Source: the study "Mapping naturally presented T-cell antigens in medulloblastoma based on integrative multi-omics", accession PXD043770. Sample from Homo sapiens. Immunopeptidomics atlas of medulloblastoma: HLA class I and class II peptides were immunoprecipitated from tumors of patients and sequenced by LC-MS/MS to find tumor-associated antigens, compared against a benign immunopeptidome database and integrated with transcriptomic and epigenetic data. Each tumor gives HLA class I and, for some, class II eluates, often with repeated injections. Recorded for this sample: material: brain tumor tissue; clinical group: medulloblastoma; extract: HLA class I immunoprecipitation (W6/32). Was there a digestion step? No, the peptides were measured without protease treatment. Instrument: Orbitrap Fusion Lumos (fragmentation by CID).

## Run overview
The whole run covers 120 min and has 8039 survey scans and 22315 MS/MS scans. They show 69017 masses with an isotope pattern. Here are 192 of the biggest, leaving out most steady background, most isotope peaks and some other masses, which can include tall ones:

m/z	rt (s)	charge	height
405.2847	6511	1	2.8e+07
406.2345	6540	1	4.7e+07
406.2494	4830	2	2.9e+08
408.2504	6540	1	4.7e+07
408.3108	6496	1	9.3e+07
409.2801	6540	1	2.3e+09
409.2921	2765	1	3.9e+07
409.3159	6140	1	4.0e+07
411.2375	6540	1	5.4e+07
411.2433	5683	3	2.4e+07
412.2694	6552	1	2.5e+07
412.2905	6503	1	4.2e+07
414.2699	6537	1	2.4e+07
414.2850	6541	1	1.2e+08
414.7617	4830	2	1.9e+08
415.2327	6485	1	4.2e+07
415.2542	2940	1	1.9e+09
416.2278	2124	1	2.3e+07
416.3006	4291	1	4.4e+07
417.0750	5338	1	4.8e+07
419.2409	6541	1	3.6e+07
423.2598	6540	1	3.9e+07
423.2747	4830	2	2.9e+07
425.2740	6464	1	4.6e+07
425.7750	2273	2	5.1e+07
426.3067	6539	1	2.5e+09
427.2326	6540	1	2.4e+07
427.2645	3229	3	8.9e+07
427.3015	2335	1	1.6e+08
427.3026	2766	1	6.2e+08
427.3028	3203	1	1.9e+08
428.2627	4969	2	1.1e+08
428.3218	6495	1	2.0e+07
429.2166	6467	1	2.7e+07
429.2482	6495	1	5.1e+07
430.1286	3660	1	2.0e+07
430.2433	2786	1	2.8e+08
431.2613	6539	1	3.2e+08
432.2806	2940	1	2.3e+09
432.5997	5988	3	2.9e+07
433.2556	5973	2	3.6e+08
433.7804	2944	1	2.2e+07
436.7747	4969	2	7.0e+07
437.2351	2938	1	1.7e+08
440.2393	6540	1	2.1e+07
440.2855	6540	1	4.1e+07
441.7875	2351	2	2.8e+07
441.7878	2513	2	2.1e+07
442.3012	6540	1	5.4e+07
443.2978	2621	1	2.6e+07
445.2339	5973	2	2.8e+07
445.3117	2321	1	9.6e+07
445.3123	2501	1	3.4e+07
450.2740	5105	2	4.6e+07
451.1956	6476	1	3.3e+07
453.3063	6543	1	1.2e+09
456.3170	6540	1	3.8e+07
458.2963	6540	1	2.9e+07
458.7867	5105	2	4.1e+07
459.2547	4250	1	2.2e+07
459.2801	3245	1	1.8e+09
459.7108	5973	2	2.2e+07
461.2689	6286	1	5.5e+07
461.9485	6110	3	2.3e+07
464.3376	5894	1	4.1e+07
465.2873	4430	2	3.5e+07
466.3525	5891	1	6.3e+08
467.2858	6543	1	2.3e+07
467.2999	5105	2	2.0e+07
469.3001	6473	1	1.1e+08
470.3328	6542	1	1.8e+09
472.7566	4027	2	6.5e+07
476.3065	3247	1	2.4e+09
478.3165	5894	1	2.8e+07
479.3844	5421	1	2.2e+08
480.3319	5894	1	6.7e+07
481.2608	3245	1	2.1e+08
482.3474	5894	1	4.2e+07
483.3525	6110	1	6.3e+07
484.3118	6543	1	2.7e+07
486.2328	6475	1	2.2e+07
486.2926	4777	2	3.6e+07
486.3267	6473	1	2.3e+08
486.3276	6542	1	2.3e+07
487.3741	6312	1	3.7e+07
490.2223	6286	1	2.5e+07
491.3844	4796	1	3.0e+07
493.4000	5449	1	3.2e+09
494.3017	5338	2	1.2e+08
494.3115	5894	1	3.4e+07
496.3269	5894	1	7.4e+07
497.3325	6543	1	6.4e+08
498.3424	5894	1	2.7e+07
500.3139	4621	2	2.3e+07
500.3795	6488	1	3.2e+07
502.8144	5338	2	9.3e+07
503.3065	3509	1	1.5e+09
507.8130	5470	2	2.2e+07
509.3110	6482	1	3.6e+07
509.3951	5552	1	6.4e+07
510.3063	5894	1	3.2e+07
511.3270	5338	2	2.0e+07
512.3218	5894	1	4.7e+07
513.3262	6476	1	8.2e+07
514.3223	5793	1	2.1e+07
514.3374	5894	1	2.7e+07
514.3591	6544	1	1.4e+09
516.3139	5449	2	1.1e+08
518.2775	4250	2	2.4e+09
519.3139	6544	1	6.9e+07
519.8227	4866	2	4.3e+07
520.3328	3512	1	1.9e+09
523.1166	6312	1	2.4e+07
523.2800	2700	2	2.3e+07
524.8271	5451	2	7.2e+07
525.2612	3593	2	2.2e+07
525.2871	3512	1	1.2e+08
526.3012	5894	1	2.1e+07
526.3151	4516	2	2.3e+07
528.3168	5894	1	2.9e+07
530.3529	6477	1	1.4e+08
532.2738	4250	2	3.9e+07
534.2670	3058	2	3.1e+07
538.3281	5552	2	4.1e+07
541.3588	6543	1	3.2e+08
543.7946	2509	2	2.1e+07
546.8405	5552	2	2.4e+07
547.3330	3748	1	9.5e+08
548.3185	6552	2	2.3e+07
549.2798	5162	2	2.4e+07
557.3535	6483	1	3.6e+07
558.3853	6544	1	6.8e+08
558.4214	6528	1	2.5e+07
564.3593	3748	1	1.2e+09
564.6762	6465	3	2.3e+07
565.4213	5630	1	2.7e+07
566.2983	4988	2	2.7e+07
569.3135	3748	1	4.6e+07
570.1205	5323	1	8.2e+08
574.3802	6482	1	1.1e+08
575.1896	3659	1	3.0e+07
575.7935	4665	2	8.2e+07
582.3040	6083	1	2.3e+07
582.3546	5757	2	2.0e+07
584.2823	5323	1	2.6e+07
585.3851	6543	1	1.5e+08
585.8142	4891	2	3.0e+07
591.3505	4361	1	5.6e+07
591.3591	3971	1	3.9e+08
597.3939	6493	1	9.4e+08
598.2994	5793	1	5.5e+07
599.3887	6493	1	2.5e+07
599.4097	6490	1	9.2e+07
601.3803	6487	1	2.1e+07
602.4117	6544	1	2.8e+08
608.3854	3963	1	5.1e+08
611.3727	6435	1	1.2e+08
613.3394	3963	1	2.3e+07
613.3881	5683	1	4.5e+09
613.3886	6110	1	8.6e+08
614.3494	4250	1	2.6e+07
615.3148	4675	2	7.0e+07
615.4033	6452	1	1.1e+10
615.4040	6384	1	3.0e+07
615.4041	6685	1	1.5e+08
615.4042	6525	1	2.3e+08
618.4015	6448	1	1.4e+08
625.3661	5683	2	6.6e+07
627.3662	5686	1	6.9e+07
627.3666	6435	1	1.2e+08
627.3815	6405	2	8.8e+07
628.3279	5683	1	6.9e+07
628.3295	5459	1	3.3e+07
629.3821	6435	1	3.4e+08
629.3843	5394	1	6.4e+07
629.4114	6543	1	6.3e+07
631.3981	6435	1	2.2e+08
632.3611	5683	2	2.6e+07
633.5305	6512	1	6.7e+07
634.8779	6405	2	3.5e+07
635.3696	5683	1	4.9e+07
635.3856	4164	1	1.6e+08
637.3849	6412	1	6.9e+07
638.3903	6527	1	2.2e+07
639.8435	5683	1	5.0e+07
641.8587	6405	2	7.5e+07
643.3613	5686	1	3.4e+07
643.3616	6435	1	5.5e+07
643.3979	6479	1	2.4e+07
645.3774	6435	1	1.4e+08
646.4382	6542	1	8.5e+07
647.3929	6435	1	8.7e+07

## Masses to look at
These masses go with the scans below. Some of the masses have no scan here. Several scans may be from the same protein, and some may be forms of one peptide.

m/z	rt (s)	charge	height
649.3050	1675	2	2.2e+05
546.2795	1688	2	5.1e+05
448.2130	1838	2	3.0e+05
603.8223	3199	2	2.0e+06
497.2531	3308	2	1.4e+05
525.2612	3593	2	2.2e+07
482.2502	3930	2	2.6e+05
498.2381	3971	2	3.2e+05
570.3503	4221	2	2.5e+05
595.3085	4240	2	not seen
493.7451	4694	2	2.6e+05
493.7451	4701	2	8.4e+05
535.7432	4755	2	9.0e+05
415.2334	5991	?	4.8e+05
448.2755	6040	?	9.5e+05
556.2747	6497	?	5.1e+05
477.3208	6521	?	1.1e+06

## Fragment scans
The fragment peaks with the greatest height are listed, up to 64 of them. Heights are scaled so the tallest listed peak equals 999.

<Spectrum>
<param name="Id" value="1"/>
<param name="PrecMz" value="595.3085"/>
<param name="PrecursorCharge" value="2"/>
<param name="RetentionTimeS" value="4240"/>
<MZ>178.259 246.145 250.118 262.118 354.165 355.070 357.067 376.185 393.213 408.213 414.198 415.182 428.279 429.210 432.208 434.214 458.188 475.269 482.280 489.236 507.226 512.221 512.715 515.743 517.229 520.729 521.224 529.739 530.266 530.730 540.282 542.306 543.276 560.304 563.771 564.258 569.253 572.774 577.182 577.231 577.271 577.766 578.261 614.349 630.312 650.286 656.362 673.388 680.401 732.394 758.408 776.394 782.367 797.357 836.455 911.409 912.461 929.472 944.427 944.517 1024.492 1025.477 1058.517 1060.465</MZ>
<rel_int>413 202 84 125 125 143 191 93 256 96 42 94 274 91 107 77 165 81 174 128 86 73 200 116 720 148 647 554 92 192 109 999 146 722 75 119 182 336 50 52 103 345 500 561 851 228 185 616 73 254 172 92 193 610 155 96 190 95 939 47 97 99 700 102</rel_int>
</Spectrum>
Assigned peaks: b3 = 354.165, b7++ = 408.213, y4-H2O = 414.198, y4-NH3 = 415.182, KGNE internal = 429.210, y4 = 432.208, y8++ = 475.269, a4 = 489.236, b4 = 517.229, y5-NH3 = 543.276, y5 = 560.304, b5 = 630.312, y6-NH3 = 656.362, y6 = 673.388, b6 = 758.408, y7 = 836.455, b8 = 929.472, b9 = 1058.517
What it could be:
  [-17.0265]-QELYLKGNEL (very high, 99%)
Probable co-eluting peptide: NYRDTFFNL [z=2] - y2 = 246.145, y3 = 393.213, b3 = 434.214, y4 = 540.282, b5 = 650.286, b6 = 797.357, y7 = 912.461, b7 = 944.427

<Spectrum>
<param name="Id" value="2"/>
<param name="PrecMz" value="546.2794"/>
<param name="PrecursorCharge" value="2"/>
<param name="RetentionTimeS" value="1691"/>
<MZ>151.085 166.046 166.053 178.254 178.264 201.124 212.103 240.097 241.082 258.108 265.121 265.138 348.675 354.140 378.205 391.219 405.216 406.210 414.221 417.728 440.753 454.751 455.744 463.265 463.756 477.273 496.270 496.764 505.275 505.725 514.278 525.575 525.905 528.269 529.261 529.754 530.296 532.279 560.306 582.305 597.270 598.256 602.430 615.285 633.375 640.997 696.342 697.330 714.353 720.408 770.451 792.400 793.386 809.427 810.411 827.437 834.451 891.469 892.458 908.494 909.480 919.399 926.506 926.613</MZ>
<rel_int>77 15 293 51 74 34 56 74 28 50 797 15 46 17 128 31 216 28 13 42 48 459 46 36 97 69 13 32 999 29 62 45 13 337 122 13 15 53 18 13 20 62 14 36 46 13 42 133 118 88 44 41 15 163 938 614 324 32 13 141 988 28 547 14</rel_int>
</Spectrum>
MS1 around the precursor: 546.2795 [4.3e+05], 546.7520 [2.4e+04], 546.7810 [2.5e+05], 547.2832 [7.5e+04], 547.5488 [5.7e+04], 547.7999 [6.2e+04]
Assigned peaks: y1 = 166.053, y2-CH4SO = 201.124, b2-H2O = 240.097, b2-NH3 = 241.082, b2 = 258.108, y2 = 265.121, b6-H2O++ = 348.675, b3-H2O = 354.140, y3 = 378.205, b7-H2O++ = 405.216, b7++ = 414.221, y7++ = 417.728, b8-H2O++ = 454.751, b8++ = 463.756, y4 = 477.273, p-CH4SO++ = 514.278, b5-H2O = 597.270, b5-NH3 = 598.256, b5 = 615.285, y5 = 633.375, b6-H2O = 696.342, b6-NH3 = 697.330, b6 = 714.353, y6 = 720.408, y7-CH4SO = 770.451, b7-H2O = 809.427, b7-NH3 = 810.411, b7 = 827.437, y7 = 834.451, b8-H2O = 908.494, b8-NH3 = 909.480, b8 = 926.506
What it could be:
  QENSRVIVM[+15.9949] (very high, 99%)

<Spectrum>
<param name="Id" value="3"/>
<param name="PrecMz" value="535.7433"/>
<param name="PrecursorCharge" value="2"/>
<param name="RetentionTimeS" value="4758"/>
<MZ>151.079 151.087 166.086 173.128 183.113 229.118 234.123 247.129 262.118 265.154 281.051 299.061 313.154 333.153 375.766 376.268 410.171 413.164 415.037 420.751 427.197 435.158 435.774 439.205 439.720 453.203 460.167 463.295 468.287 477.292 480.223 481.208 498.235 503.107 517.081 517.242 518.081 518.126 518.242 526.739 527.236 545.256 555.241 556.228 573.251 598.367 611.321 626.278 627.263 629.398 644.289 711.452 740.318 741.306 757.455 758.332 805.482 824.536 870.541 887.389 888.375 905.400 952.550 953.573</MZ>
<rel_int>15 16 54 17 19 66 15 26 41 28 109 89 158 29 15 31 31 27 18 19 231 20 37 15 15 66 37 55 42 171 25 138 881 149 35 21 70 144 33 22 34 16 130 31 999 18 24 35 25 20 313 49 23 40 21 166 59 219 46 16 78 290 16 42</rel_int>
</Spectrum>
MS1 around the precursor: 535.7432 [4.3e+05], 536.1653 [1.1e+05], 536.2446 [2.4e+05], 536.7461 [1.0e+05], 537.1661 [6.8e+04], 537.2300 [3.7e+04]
Assigned peaks: y1 = 166.086, DI internal = 229.118, NF-CO internal = 234.123, NF internal = 262.118, y2 = 313.154, ANF internal = 333.153, y3-NH3 = 410.171, y3 = 427.197, b4 = 460.167, y4-H2O = 480.223, y4-NH3 = 481.208, y4 = 498.235, p-H2O++ = 526.739, a5 = 545.256, b5-H2O = 555.241, b5-NH3 = 556.228, b5 = 573.251, y5 = 611.321, b6-H2O = 626.278, b6-NH3 = 627.263, b6 = 644.289, b7-H2O = 740.318, b7-NH3 = 741.306, b7 = 758.332, b8-H2O = 887.389, b8-NH3 = 888.375, b8 = 905.400
What it could be:
  TENDIANFF (very high, 99%)

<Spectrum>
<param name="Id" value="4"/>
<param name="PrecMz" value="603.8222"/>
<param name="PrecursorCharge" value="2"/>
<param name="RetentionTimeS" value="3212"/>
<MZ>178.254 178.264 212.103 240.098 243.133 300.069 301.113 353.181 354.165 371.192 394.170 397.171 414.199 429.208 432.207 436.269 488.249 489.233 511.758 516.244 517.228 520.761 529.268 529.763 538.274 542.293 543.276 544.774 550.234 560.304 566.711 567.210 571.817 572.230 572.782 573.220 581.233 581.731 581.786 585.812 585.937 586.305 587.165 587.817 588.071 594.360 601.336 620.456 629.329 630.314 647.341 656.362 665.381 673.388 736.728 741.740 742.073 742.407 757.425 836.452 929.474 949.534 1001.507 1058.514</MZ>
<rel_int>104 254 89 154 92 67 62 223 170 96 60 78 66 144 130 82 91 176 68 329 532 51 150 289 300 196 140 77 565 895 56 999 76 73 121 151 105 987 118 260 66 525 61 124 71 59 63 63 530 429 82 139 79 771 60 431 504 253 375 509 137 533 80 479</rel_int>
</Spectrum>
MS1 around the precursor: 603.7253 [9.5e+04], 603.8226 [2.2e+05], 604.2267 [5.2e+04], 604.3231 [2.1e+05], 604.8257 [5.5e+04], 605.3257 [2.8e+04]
Compared with scan 1, the neutral mass is about 17.03 Da heavier. The peaks in common include scan 1's y4, y5, y6 and y7. Shifted by that mass: scan 1's b3 to 371.192, b5 to 647.341.
Assigned peaks: b2-H2O = 240.098, y2-H2O = 243.133, GNE internal = 301.113, b3-H2O = 353.181, b3-NH3 = 354.165, b3 = 371.192, y4-H2O = 414.199, KGNE internal = 429.208, y4 = 432.207, b4-H2O = 516.244, b4-NH3 = 517.228, b9-H2O++ = 529.268, b9-NH3++ = 529.763, b9++ = 538.274, y5-H2O = 542.293, y5-NH3 = 543.276, y5 = 560.304, b5-H2O = 629.329, b5-NH3 = 630.314, b5 = 647.341, y6-NH3 = 656.362, y6 = 673.388, b6-H2O = 757.425, y7 = 836.452, b8-NH3 = 929.474, y8 = 949.534, b9-NH3 = 1058.514
What it could be:
  QELYLKGNEL (very high, 99%)

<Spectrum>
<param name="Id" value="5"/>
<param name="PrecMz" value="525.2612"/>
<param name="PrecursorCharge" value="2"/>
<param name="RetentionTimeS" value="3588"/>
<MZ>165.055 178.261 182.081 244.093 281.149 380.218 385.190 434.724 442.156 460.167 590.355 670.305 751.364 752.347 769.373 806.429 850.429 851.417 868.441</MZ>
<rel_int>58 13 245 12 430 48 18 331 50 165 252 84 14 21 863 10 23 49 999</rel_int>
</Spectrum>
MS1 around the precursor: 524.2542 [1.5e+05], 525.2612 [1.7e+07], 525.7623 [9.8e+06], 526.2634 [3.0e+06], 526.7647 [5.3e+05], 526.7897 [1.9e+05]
Assigned peaks: y1 = 182.081, b2 = 244.093, y2 = 281.149, y3 = 380.218, b4-H2O = 442.156, b4 = 460.167, y5 = 590.355, b6 = 670.305, b7-H2O = 751.364, b7-NH3 = 752.347, b7 = 769.373, y7 = 806.429, b8-H2O = 850.429, b8-NH3 = 851.417, b8 = 868.441
What it could be:
  NESEPIVVY (very high, 99%)

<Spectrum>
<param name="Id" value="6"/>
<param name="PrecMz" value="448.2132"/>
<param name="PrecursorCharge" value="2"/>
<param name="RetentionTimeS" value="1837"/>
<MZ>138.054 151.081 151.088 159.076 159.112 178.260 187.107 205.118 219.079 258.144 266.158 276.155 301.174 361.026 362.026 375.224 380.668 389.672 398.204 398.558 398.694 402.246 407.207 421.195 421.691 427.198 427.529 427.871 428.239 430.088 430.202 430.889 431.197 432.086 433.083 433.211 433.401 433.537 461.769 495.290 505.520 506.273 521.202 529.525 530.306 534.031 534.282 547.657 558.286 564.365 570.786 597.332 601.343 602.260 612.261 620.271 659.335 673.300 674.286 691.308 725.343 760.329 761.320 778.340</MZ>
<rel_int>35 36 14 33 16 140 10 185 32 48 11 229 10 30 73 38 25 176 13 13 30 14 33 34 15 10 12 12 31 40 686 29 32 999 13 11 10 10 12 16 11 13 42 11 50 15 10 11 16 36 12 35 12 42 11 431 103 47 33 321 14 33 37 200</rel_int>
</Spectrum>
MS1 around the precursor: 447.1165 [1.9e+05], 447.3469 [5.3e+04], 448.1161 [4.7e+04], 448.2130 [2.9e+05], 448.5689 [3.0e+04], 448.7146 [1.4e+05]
Assigned peaks: y2-H2O = 187.107, y2 = 205.118, b2 = 219.079, y3-H2O = 258.144, y3 = 276.155, y4 = 375.224, b5 = 521.202, y6-H2O = 558.286, b6-H2O = 602.260, b6 = 620.271, y7-H2O = 659.335, b7-H2O = 673.300, b7-NH3 = 674.286, b7 = 691.308, b8-H2O = 760.329, b8-NH3 = 761.320, b8 = 778.340
What it could be:
  AM[+15.9949]TSNVASV (very high, 99%)

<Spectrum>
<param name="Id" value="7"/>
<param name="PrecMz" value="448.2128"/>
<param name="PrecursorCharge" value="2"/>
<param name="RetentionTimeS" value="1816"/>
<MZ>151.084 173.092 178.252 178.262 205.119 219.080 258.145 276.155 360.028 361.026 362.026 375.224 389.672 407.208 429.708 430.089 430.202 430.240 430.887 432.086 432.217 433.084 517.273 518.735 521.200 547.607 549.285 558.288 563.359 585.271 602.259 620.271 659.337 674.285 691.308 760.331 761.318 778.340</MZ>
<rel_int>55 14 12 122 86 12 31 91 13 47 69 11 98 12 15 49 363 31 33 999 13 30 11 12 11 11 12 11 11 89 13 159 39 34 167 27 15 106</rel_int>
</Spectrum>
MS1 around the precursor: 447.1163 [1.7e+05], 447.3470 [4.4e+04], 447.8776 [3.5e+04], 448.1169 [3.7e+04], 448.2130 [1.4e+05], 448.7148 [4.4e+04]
The same precursor as scan 6 and at about the same time. The peaks in common include that scan's b2, b5, b6, b7, b8, y2, y3 and y4.
Assigned peaks: y2 = 205.119, b2 = 219.080, y3-H2O = 258.145, y3 = 276.155, y4 = 375.224, b5 = 521.200, y6-H2O = 558.288, b6-H2O = 602.259, b6 = 620.271, y7-H2O = 659.337, b7-NH3 = 674.285, b7 = 691.308, b8-H2O = 760.331, b8-NH3 = 761.318, b8 = 778.340
What it could be:
  AM[+15.9949]TSNVASV (very high, 99%)

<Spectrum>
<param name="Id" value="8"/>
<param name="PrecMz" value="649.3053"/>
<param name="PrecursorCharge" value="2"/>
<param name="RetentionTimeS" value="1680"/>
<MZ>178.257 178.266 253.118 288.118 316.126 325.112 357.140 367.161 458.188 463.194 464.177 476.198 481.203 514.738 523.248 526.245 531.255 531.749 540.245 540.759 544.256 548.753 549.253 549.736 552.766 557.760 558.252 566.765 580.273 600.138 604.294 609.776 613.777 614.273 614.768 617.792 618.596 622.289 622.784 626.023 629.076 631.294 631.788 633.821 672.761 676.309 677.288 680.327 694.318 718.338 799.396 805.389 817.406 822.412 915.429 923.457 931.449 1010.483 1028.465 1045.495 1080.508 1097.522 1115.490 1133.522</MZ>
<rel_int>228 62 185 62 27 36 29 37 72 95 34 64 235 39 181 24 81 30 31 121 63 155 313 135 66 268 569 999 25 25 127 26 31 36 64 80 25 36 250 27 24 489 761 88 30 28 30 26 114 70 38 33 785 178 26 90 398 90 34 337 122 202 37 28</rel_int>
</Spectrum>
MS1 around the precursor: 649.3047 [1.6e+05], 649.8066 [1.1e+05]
Assigned peaks: y2 = 253.118, b3 = 288.118, NNS internal = 316.126, b4-H2O = 357.140, y3 = 367.161, b5-H2O = 458.188, y4-H2O = 463.194, y4-NH3 = 464.177, b5 = 476.198, y4 = 481.203, b10-NH3++ = 514.738, b10++ = 523.248, b11-H2O++ = 557.760, b11-NH3++ = 558.252, b11++ = 566.765, y5 = 580.273, b6 = 604.294, y6-H2O = 676.309, y6-NH3 = 677.288, y6 = 694.318, b7 = 718.338, b8-H2O = 799.396, y7-NH3 = 805.389, b8 = 817.406, y7 = 822.412, y8 = 923.457, b9 = 931.449, y9 = 1010.483, b10-NH3 = 1028.465, b10 = 1045.495, y10 = 1097.522, b11-NH3 = 1115.490
What it could be:
  AESSTKNVNNSF (very high, 99%)

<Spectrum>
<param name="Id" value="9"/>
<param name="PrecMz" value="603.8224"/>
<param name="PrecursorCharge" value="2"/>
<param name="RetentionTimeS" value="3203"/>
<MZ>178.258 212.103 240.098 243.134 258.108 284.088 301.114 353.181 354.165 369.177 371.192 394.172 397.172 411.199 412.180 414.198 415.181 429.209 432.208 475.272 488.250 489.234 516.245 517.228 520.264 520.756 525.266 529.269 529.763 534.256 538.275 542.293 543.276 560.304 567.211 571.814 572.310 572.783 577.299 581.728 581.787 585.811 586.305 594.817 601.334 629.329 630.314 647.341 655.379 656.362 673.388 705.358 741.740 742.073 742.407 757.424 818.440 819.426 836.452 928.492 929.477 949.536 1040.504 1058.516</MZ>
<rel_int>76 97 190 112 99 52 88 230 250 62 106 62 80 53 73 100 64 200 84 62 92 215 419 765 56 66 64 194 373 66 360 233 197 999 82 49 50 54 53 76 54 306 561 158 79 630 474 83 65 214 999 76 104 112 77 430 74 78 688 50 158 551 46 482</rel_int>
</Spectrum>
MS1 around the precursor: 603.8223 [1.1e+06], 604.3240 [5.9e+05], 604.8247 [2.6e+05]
Same precursor as scan 4 and at about the same time. Recurring here: that scan's b3, b5, b9++, y4, y5, y6, y7 and y8.
Assigned peaks: b2-H2O = 240.098, y2-H2O = 243.134, b2 = 258.108, GNE internal = 301.114, b3-H2O = 353.181, b3-NH3 = 354.165, b3 = 371.192, y4-H2O = 414.198, y4-NH3 = 415.181, KGNE internal = 429.209, y4 = 432.208, y8++ = 475.272, b4-H2O = 516.245, b4-NH3 = 517.228, b9-H2O++ = 529.269, b9-NH3++ = 529.763, b4 = 534.256, b9++ = 538.275, y5-H2O = 542.293, y5-NH3 = 543.276, y5 = 560.304, p-H2O++ = 594.817, b5-H2O = 629.329, b5-NH3 = 630.314, b5 = 647.341, y6-H2O = 655.379, y6-NH3 = 656.362, y6 = 673.388, b6-H2O = 757.424, y7-H2O = 818.440, y7-NH3 = 819.426, y7 = 836.452, b8-H2O = 928.492, b8-NH3 = 929.477, y8 = 949.536, b9-NH3 = 1058.516
What it could be:
  QELYLKGNEL (very high, 99%)

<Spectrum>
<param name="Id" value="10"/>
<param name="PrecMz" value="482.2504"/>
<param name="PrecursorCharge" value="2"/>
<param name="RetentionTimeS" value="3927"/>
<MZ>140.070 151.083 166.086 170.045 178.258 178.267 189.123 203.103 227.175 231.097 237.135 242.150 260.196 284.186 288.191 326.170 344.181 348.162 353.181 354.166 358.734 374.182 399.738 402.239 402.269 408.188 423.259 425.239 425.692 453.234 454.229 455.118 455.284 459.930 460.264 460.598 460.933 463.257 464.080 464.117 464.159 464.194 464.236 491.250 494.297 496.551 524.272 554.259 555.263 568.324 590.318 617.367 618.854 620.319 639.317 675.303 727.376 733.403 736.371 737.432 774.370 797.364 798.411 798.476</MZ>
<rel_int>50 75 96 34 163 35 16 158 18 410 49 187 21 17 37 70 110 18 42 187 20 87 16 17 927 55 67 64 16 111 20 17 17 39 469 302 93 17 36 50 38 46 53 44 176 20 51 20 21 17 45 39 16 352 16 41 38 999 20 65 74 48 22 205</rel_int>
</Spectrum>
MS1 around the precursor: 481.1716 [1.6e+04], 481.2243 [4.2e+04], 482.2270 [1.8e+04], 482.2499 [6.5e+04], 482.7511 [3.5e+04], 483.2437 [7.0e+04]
Assigned peaks: y1 = 166.086, a2 = 203.103, b2 = 231.097, b3-H2O = 326.170, b3 = 344.181, y3 = 374.182, a4 = 463.257, b4 = 491.250, b5 = 590.318, y5 = 620.319, b6 = 727.376, y6 = 733.403, b7 = 798.411
What it could be:
  TELFVHAF (very high, 99%)

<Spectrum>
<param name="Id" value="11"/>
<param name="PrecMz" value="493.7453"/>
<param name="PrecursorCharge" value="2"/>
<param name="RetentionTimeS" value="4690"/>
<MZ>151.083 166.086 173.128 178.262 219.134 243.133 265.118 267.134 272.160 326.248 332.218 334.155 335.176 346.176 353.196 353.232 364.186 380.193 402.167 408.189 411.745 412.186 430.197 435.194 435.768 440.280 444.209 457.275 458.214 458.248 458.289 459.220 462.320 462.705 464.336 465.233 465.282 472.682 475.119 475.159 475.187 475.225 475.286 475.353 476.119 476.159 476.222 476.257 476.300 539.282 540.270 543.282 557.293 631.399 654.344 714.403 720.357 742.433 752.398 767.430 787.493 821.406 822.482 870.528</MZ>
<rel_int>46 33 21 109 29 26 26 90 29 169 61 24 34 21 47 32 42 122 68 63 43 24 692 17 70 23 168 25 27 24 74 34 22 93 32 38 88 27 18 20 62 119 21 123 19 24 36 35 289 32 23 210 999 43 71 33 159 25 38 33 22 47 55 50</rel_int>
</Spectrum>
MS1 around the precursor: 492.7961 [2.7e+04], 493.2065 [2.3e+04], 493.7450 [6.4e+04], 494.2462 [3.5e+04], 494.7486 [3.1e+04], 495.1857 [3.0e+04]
Assigned peaks: y1 = 166.086, YT internal = 265.118, y2 = 267.134, y3-H2O = 412.186, y3 = 430.197, b4 = 444.209, b5-H2O = 539.282, b5-NH3 = 540.270, y4 = 543.282, b5 = 557.293, b6 = 720.357, y6-H2O = 752.398, b7 = 821.406
What it could be:
  SENLLYTF (very high, 98%)

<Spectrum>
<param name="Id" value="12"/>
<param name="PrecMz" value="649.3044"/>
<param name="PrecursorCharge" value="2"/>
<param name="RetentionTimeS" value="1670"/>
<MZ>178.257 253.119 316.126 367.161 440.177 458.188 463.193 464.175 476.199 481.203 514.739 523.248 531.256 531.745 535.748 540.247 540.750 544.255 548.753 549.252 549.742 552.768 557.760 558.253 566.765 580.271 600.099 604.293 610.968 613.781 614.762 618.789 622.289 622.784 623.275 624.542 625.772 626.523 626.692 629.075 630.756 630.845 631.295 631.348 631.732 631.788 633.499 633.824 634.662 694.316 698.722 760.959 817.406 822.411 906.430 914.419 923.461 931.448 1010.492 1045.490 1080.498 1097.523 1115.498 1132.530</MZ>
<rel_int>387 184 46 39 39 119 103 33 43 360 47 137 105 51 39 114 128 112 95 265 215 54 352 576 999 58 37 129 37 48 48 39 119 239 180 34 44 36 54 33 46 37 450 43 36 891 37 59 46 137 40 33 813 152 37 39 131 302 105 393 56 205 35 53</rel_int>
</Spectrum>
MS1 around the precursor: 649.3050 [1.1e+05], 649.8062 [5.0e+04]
The same precursor as scan 8 and at about the same time. The peaks in common include scan 8's y3, y4, y5, y6, y7, y8, y9 and y10.
Assigned peaks: y2 = 253.119, NNS internal = 316.126, y3 = 367.161, b5-H2O = 458.188, y4-H2O = 463.193, y4-NH3 = 464.175, b5 = 476.199, y4 = 481.203, b10-NH3++ = 514.739, b10++ = 523.248, y10-NH3++ = 540.750, b11-H2O++ = 557.760, b11-NH3++ = 558.253, b11++ = 566.765, y5 = 580.271, b6 = 604.293, y11++ = 613.781, y6 = 694.316, b8 = 817.406, y7 = 822.411, y8-NH3 = 906.430, b9-NH3 = 914.419, y8 = 923.461, b9 = 931.448, y9 = 1010.492, b10 = 1045.490, y10-NH3 = 1080.498, y10 = 1097.523, b11-NH3 = 1115.498, b11 = 1132.530
What it could be:
  AESSTKNVNNSF (very high, 99%)

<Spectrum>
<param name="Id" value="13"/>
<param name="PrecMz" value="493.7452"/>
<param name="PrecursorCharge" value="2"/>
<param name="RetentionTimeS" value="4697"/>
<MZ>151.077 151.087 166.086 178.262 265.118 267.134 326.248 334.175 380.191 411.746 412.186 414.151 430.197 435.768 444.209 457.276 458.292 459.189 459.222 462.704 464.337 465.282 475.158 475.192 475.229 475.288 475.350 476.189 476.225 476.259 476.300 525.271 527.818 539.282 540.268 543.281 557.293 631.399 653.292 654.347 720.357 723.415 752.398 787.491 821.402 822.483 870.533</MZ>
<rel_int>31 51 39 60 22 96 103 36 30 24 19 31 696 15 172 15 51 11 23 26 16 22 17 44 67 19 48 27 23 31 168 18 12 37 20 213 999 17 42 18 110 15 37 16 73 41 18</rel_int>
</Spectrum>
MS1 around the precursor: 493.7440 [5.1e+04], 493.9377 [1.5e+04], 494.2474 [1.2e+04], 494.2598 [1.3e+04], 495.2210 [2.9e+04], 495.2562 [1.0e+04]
Same precursor as scan 11 and at about the same time. Shared peaks include that scan's b4, b5, b6, b7, y1, y2, y3 and y4.
Assigned peaks: y1 = 166.086, YT internal = 265.118, y2 = 267.134, y3-H2O = 412.186, y3 = 430.197, b4 = 444.209, y4-H2O = 525.271, b5-H2O = 539.282, b5-NH3 = 540.268, y4 = 543.281, b5 = 557.293, b6 = 720.357, y6-H2O = 752.398, b7 = 821.402
What it could be:
  SENLLYTF (very high, 99%)

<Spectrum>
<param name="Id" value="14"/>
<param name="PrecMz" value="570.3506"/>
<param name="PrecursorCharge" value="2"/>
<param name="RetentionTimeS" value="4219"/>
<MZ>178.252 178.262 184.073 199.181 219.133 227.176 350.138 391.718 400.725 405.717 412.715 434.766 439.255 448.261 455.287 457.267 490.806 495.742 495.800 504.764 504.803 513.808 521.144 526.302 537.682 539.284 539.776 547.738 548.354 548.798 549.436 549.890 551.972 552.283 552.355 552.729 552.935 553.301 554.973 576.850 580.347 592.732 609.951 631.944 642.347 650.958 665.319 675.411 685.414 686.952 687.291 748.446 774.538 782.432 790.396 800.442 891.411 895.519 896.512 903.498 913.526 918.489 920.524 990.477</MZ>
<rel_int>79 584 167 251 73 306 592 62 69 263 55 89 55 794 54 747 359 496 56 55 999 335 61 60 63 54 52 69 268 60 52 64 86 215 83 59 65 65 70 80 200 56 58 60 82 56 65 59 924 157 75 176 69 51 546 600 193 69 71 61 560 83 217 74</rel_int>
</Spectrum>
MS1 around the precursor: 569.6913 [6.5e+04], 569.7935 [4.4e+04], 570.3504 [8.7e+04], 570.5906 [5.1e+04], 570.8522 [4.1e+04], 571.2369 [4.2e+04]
Assigned peaks: a2 = 199.181, b2 = 227.176, y6-H2O++ = 391.718, y6++ = 400.725, b7-H2O++ = 439.255, b7++ = 448.261, b4 = 455.287, y7++ = 457.267, b8-H2O++ = 495.800, b8++ = 504.803, y8++ = 513.808, y4 = 548.354, y5 = 685.414, b6 = 748.446, y6-H2O = 782.432, y6 = 800.442, b7 = 895.519, y7 = 913.526
What it could be:
  LLIDHRFLL (very high, 99%)

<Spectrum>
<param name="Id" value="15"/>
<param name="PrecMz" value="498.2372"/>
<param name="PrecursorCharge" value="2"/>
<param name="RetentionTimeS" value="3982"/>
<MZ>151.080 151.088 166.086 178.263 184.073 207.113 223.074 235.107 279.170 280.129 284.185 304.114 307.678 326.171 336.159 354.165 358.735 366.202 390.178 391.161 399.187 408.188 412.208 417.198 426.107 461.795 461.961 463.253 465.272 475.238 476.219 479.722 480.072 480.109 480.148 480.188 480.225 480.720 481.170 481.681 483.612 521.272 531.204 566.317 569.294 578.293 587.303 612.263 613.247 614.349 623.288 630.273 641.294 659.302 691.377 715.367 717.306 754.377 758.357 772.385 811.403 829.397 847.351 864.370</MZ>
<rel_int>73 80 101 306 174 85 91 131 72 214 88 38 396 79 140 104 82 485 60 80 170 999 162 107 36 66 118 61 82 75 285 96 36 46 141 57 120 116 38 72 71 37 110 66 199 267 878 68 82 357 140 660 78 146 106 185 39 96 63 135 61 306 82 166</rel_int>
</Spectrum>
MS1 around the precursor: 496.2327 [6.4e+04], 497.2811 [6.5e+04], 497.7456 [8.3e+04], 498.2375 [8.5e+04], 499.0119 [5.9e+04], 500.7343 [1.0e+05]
Assigned peaks: y2 = 279.170, y3 = 366.202, y4 = 465.272, b5 = 531.204, y5 = 566.317, b6-H2O = 612.263, b6-NH3 = 613.247, b6 = 630.273, b7 = 717.306, b8-NH3 = 847.351, b8 = 864.370
What it could be:
  AEDNTVSFL (very high, 99%)
Probable co-eluting peptide: SESIGLQNF [z=2] - y1 = 166.086, y2 = 280.129, b3 = 304.114, y3 = 408.188, b4 = 417.198, y4 = 521.272, y5 = 578.293, b6 = 587.303, y6 = 691.377

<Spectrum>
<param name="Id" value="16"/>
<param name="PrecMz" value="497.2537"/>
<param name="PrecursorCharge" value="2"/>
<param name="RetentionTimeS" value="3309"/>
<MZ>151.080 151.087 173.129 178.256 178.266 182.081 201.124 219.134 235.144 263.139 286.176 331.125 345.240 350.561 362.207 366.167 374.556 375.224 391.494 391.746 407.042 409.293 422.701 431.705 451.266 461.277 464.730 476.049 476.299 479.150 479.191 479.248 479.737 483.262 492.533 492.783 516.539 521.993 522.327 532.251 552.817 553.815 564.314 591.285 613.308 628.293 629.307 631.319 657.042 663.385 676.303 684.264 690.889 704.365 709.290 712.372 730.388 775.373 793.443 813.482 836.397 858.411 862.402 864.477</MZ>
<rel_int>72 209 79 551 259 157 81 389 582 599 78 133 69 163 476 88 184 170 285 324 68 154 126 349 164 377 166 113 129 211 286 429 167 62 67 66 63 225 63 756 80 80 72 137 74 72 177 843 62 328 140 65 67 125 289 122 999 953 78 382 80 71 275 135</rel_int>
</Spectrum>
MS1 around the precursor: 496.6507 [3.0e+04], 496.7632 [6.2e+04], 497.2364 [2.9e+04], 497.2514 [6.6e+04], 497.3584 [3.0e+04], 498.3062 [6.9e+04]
Assigned peaks: y2-H2O = 201.124, y2 = 219.134, b8-H2O++ = 422.701, b8++ = 431.705, b6 = 676.303, b7 = 775.373, b8 = 862.402
What it could be:
  AERFGDVSL (high, 85%)
Probable co-eluting peptide: VYVVGTAHF [z=2] - b2 = 263.139, b3 = 362.207, b4 = 461.277, y5 = 532.251, y6 = 631.319, y7 = 730.388

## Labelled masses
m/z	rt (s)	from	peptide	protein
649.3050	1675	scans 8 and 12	AESSTKNVNNSF	DGKD
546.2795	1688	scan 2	QENSRVIVM[+15.9949]	PTPN6 (or a close relative)
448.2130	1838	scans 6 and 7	AM[+15.9949]TSNVASV	GP1BA
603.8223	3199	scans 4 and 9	QELYLKGNEL	GP1BA
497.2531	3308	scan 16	AERFGDVSL	INPP4B
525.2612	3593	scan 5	NESEPIVVY	ECE1
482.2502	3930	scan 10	TELFVHAF	INPP4B
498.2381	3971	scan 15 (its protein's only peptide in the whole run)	AEDNTVSFL	CD36 (rests on one peptide)
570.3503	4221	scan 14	LLIDHRFLL	PIK3CG
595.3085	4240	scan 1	[-17.0265]-QELYLKGNEL	GP1BA
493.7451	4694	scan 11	SENLLYTF	GP1BA
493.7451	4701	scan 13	SENLLYTF	GP1BA
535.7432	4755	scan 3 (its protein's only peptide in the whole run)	TENDIANFF	HNRNPH3 (rests on one peptide)
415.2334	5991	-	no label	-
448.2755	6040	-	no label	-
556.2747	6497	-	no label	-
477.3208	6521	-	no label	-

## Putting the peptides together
- Scans 1, 4, 6, 7, 9, 11 and 13: 3 peptides of Platelet glycoprotein Ib alpha chain (GP1BA, P07359). These scans cover residues 55-62, 143-152 and 254-262 of its 652 residues.
- Scans 10 and 16: 2 peptides of Inositol polyphosphate 4-phosphatase type II (INPP4B, O15327). These scans cover residues 454-461 and 757-765 of its 924 residues.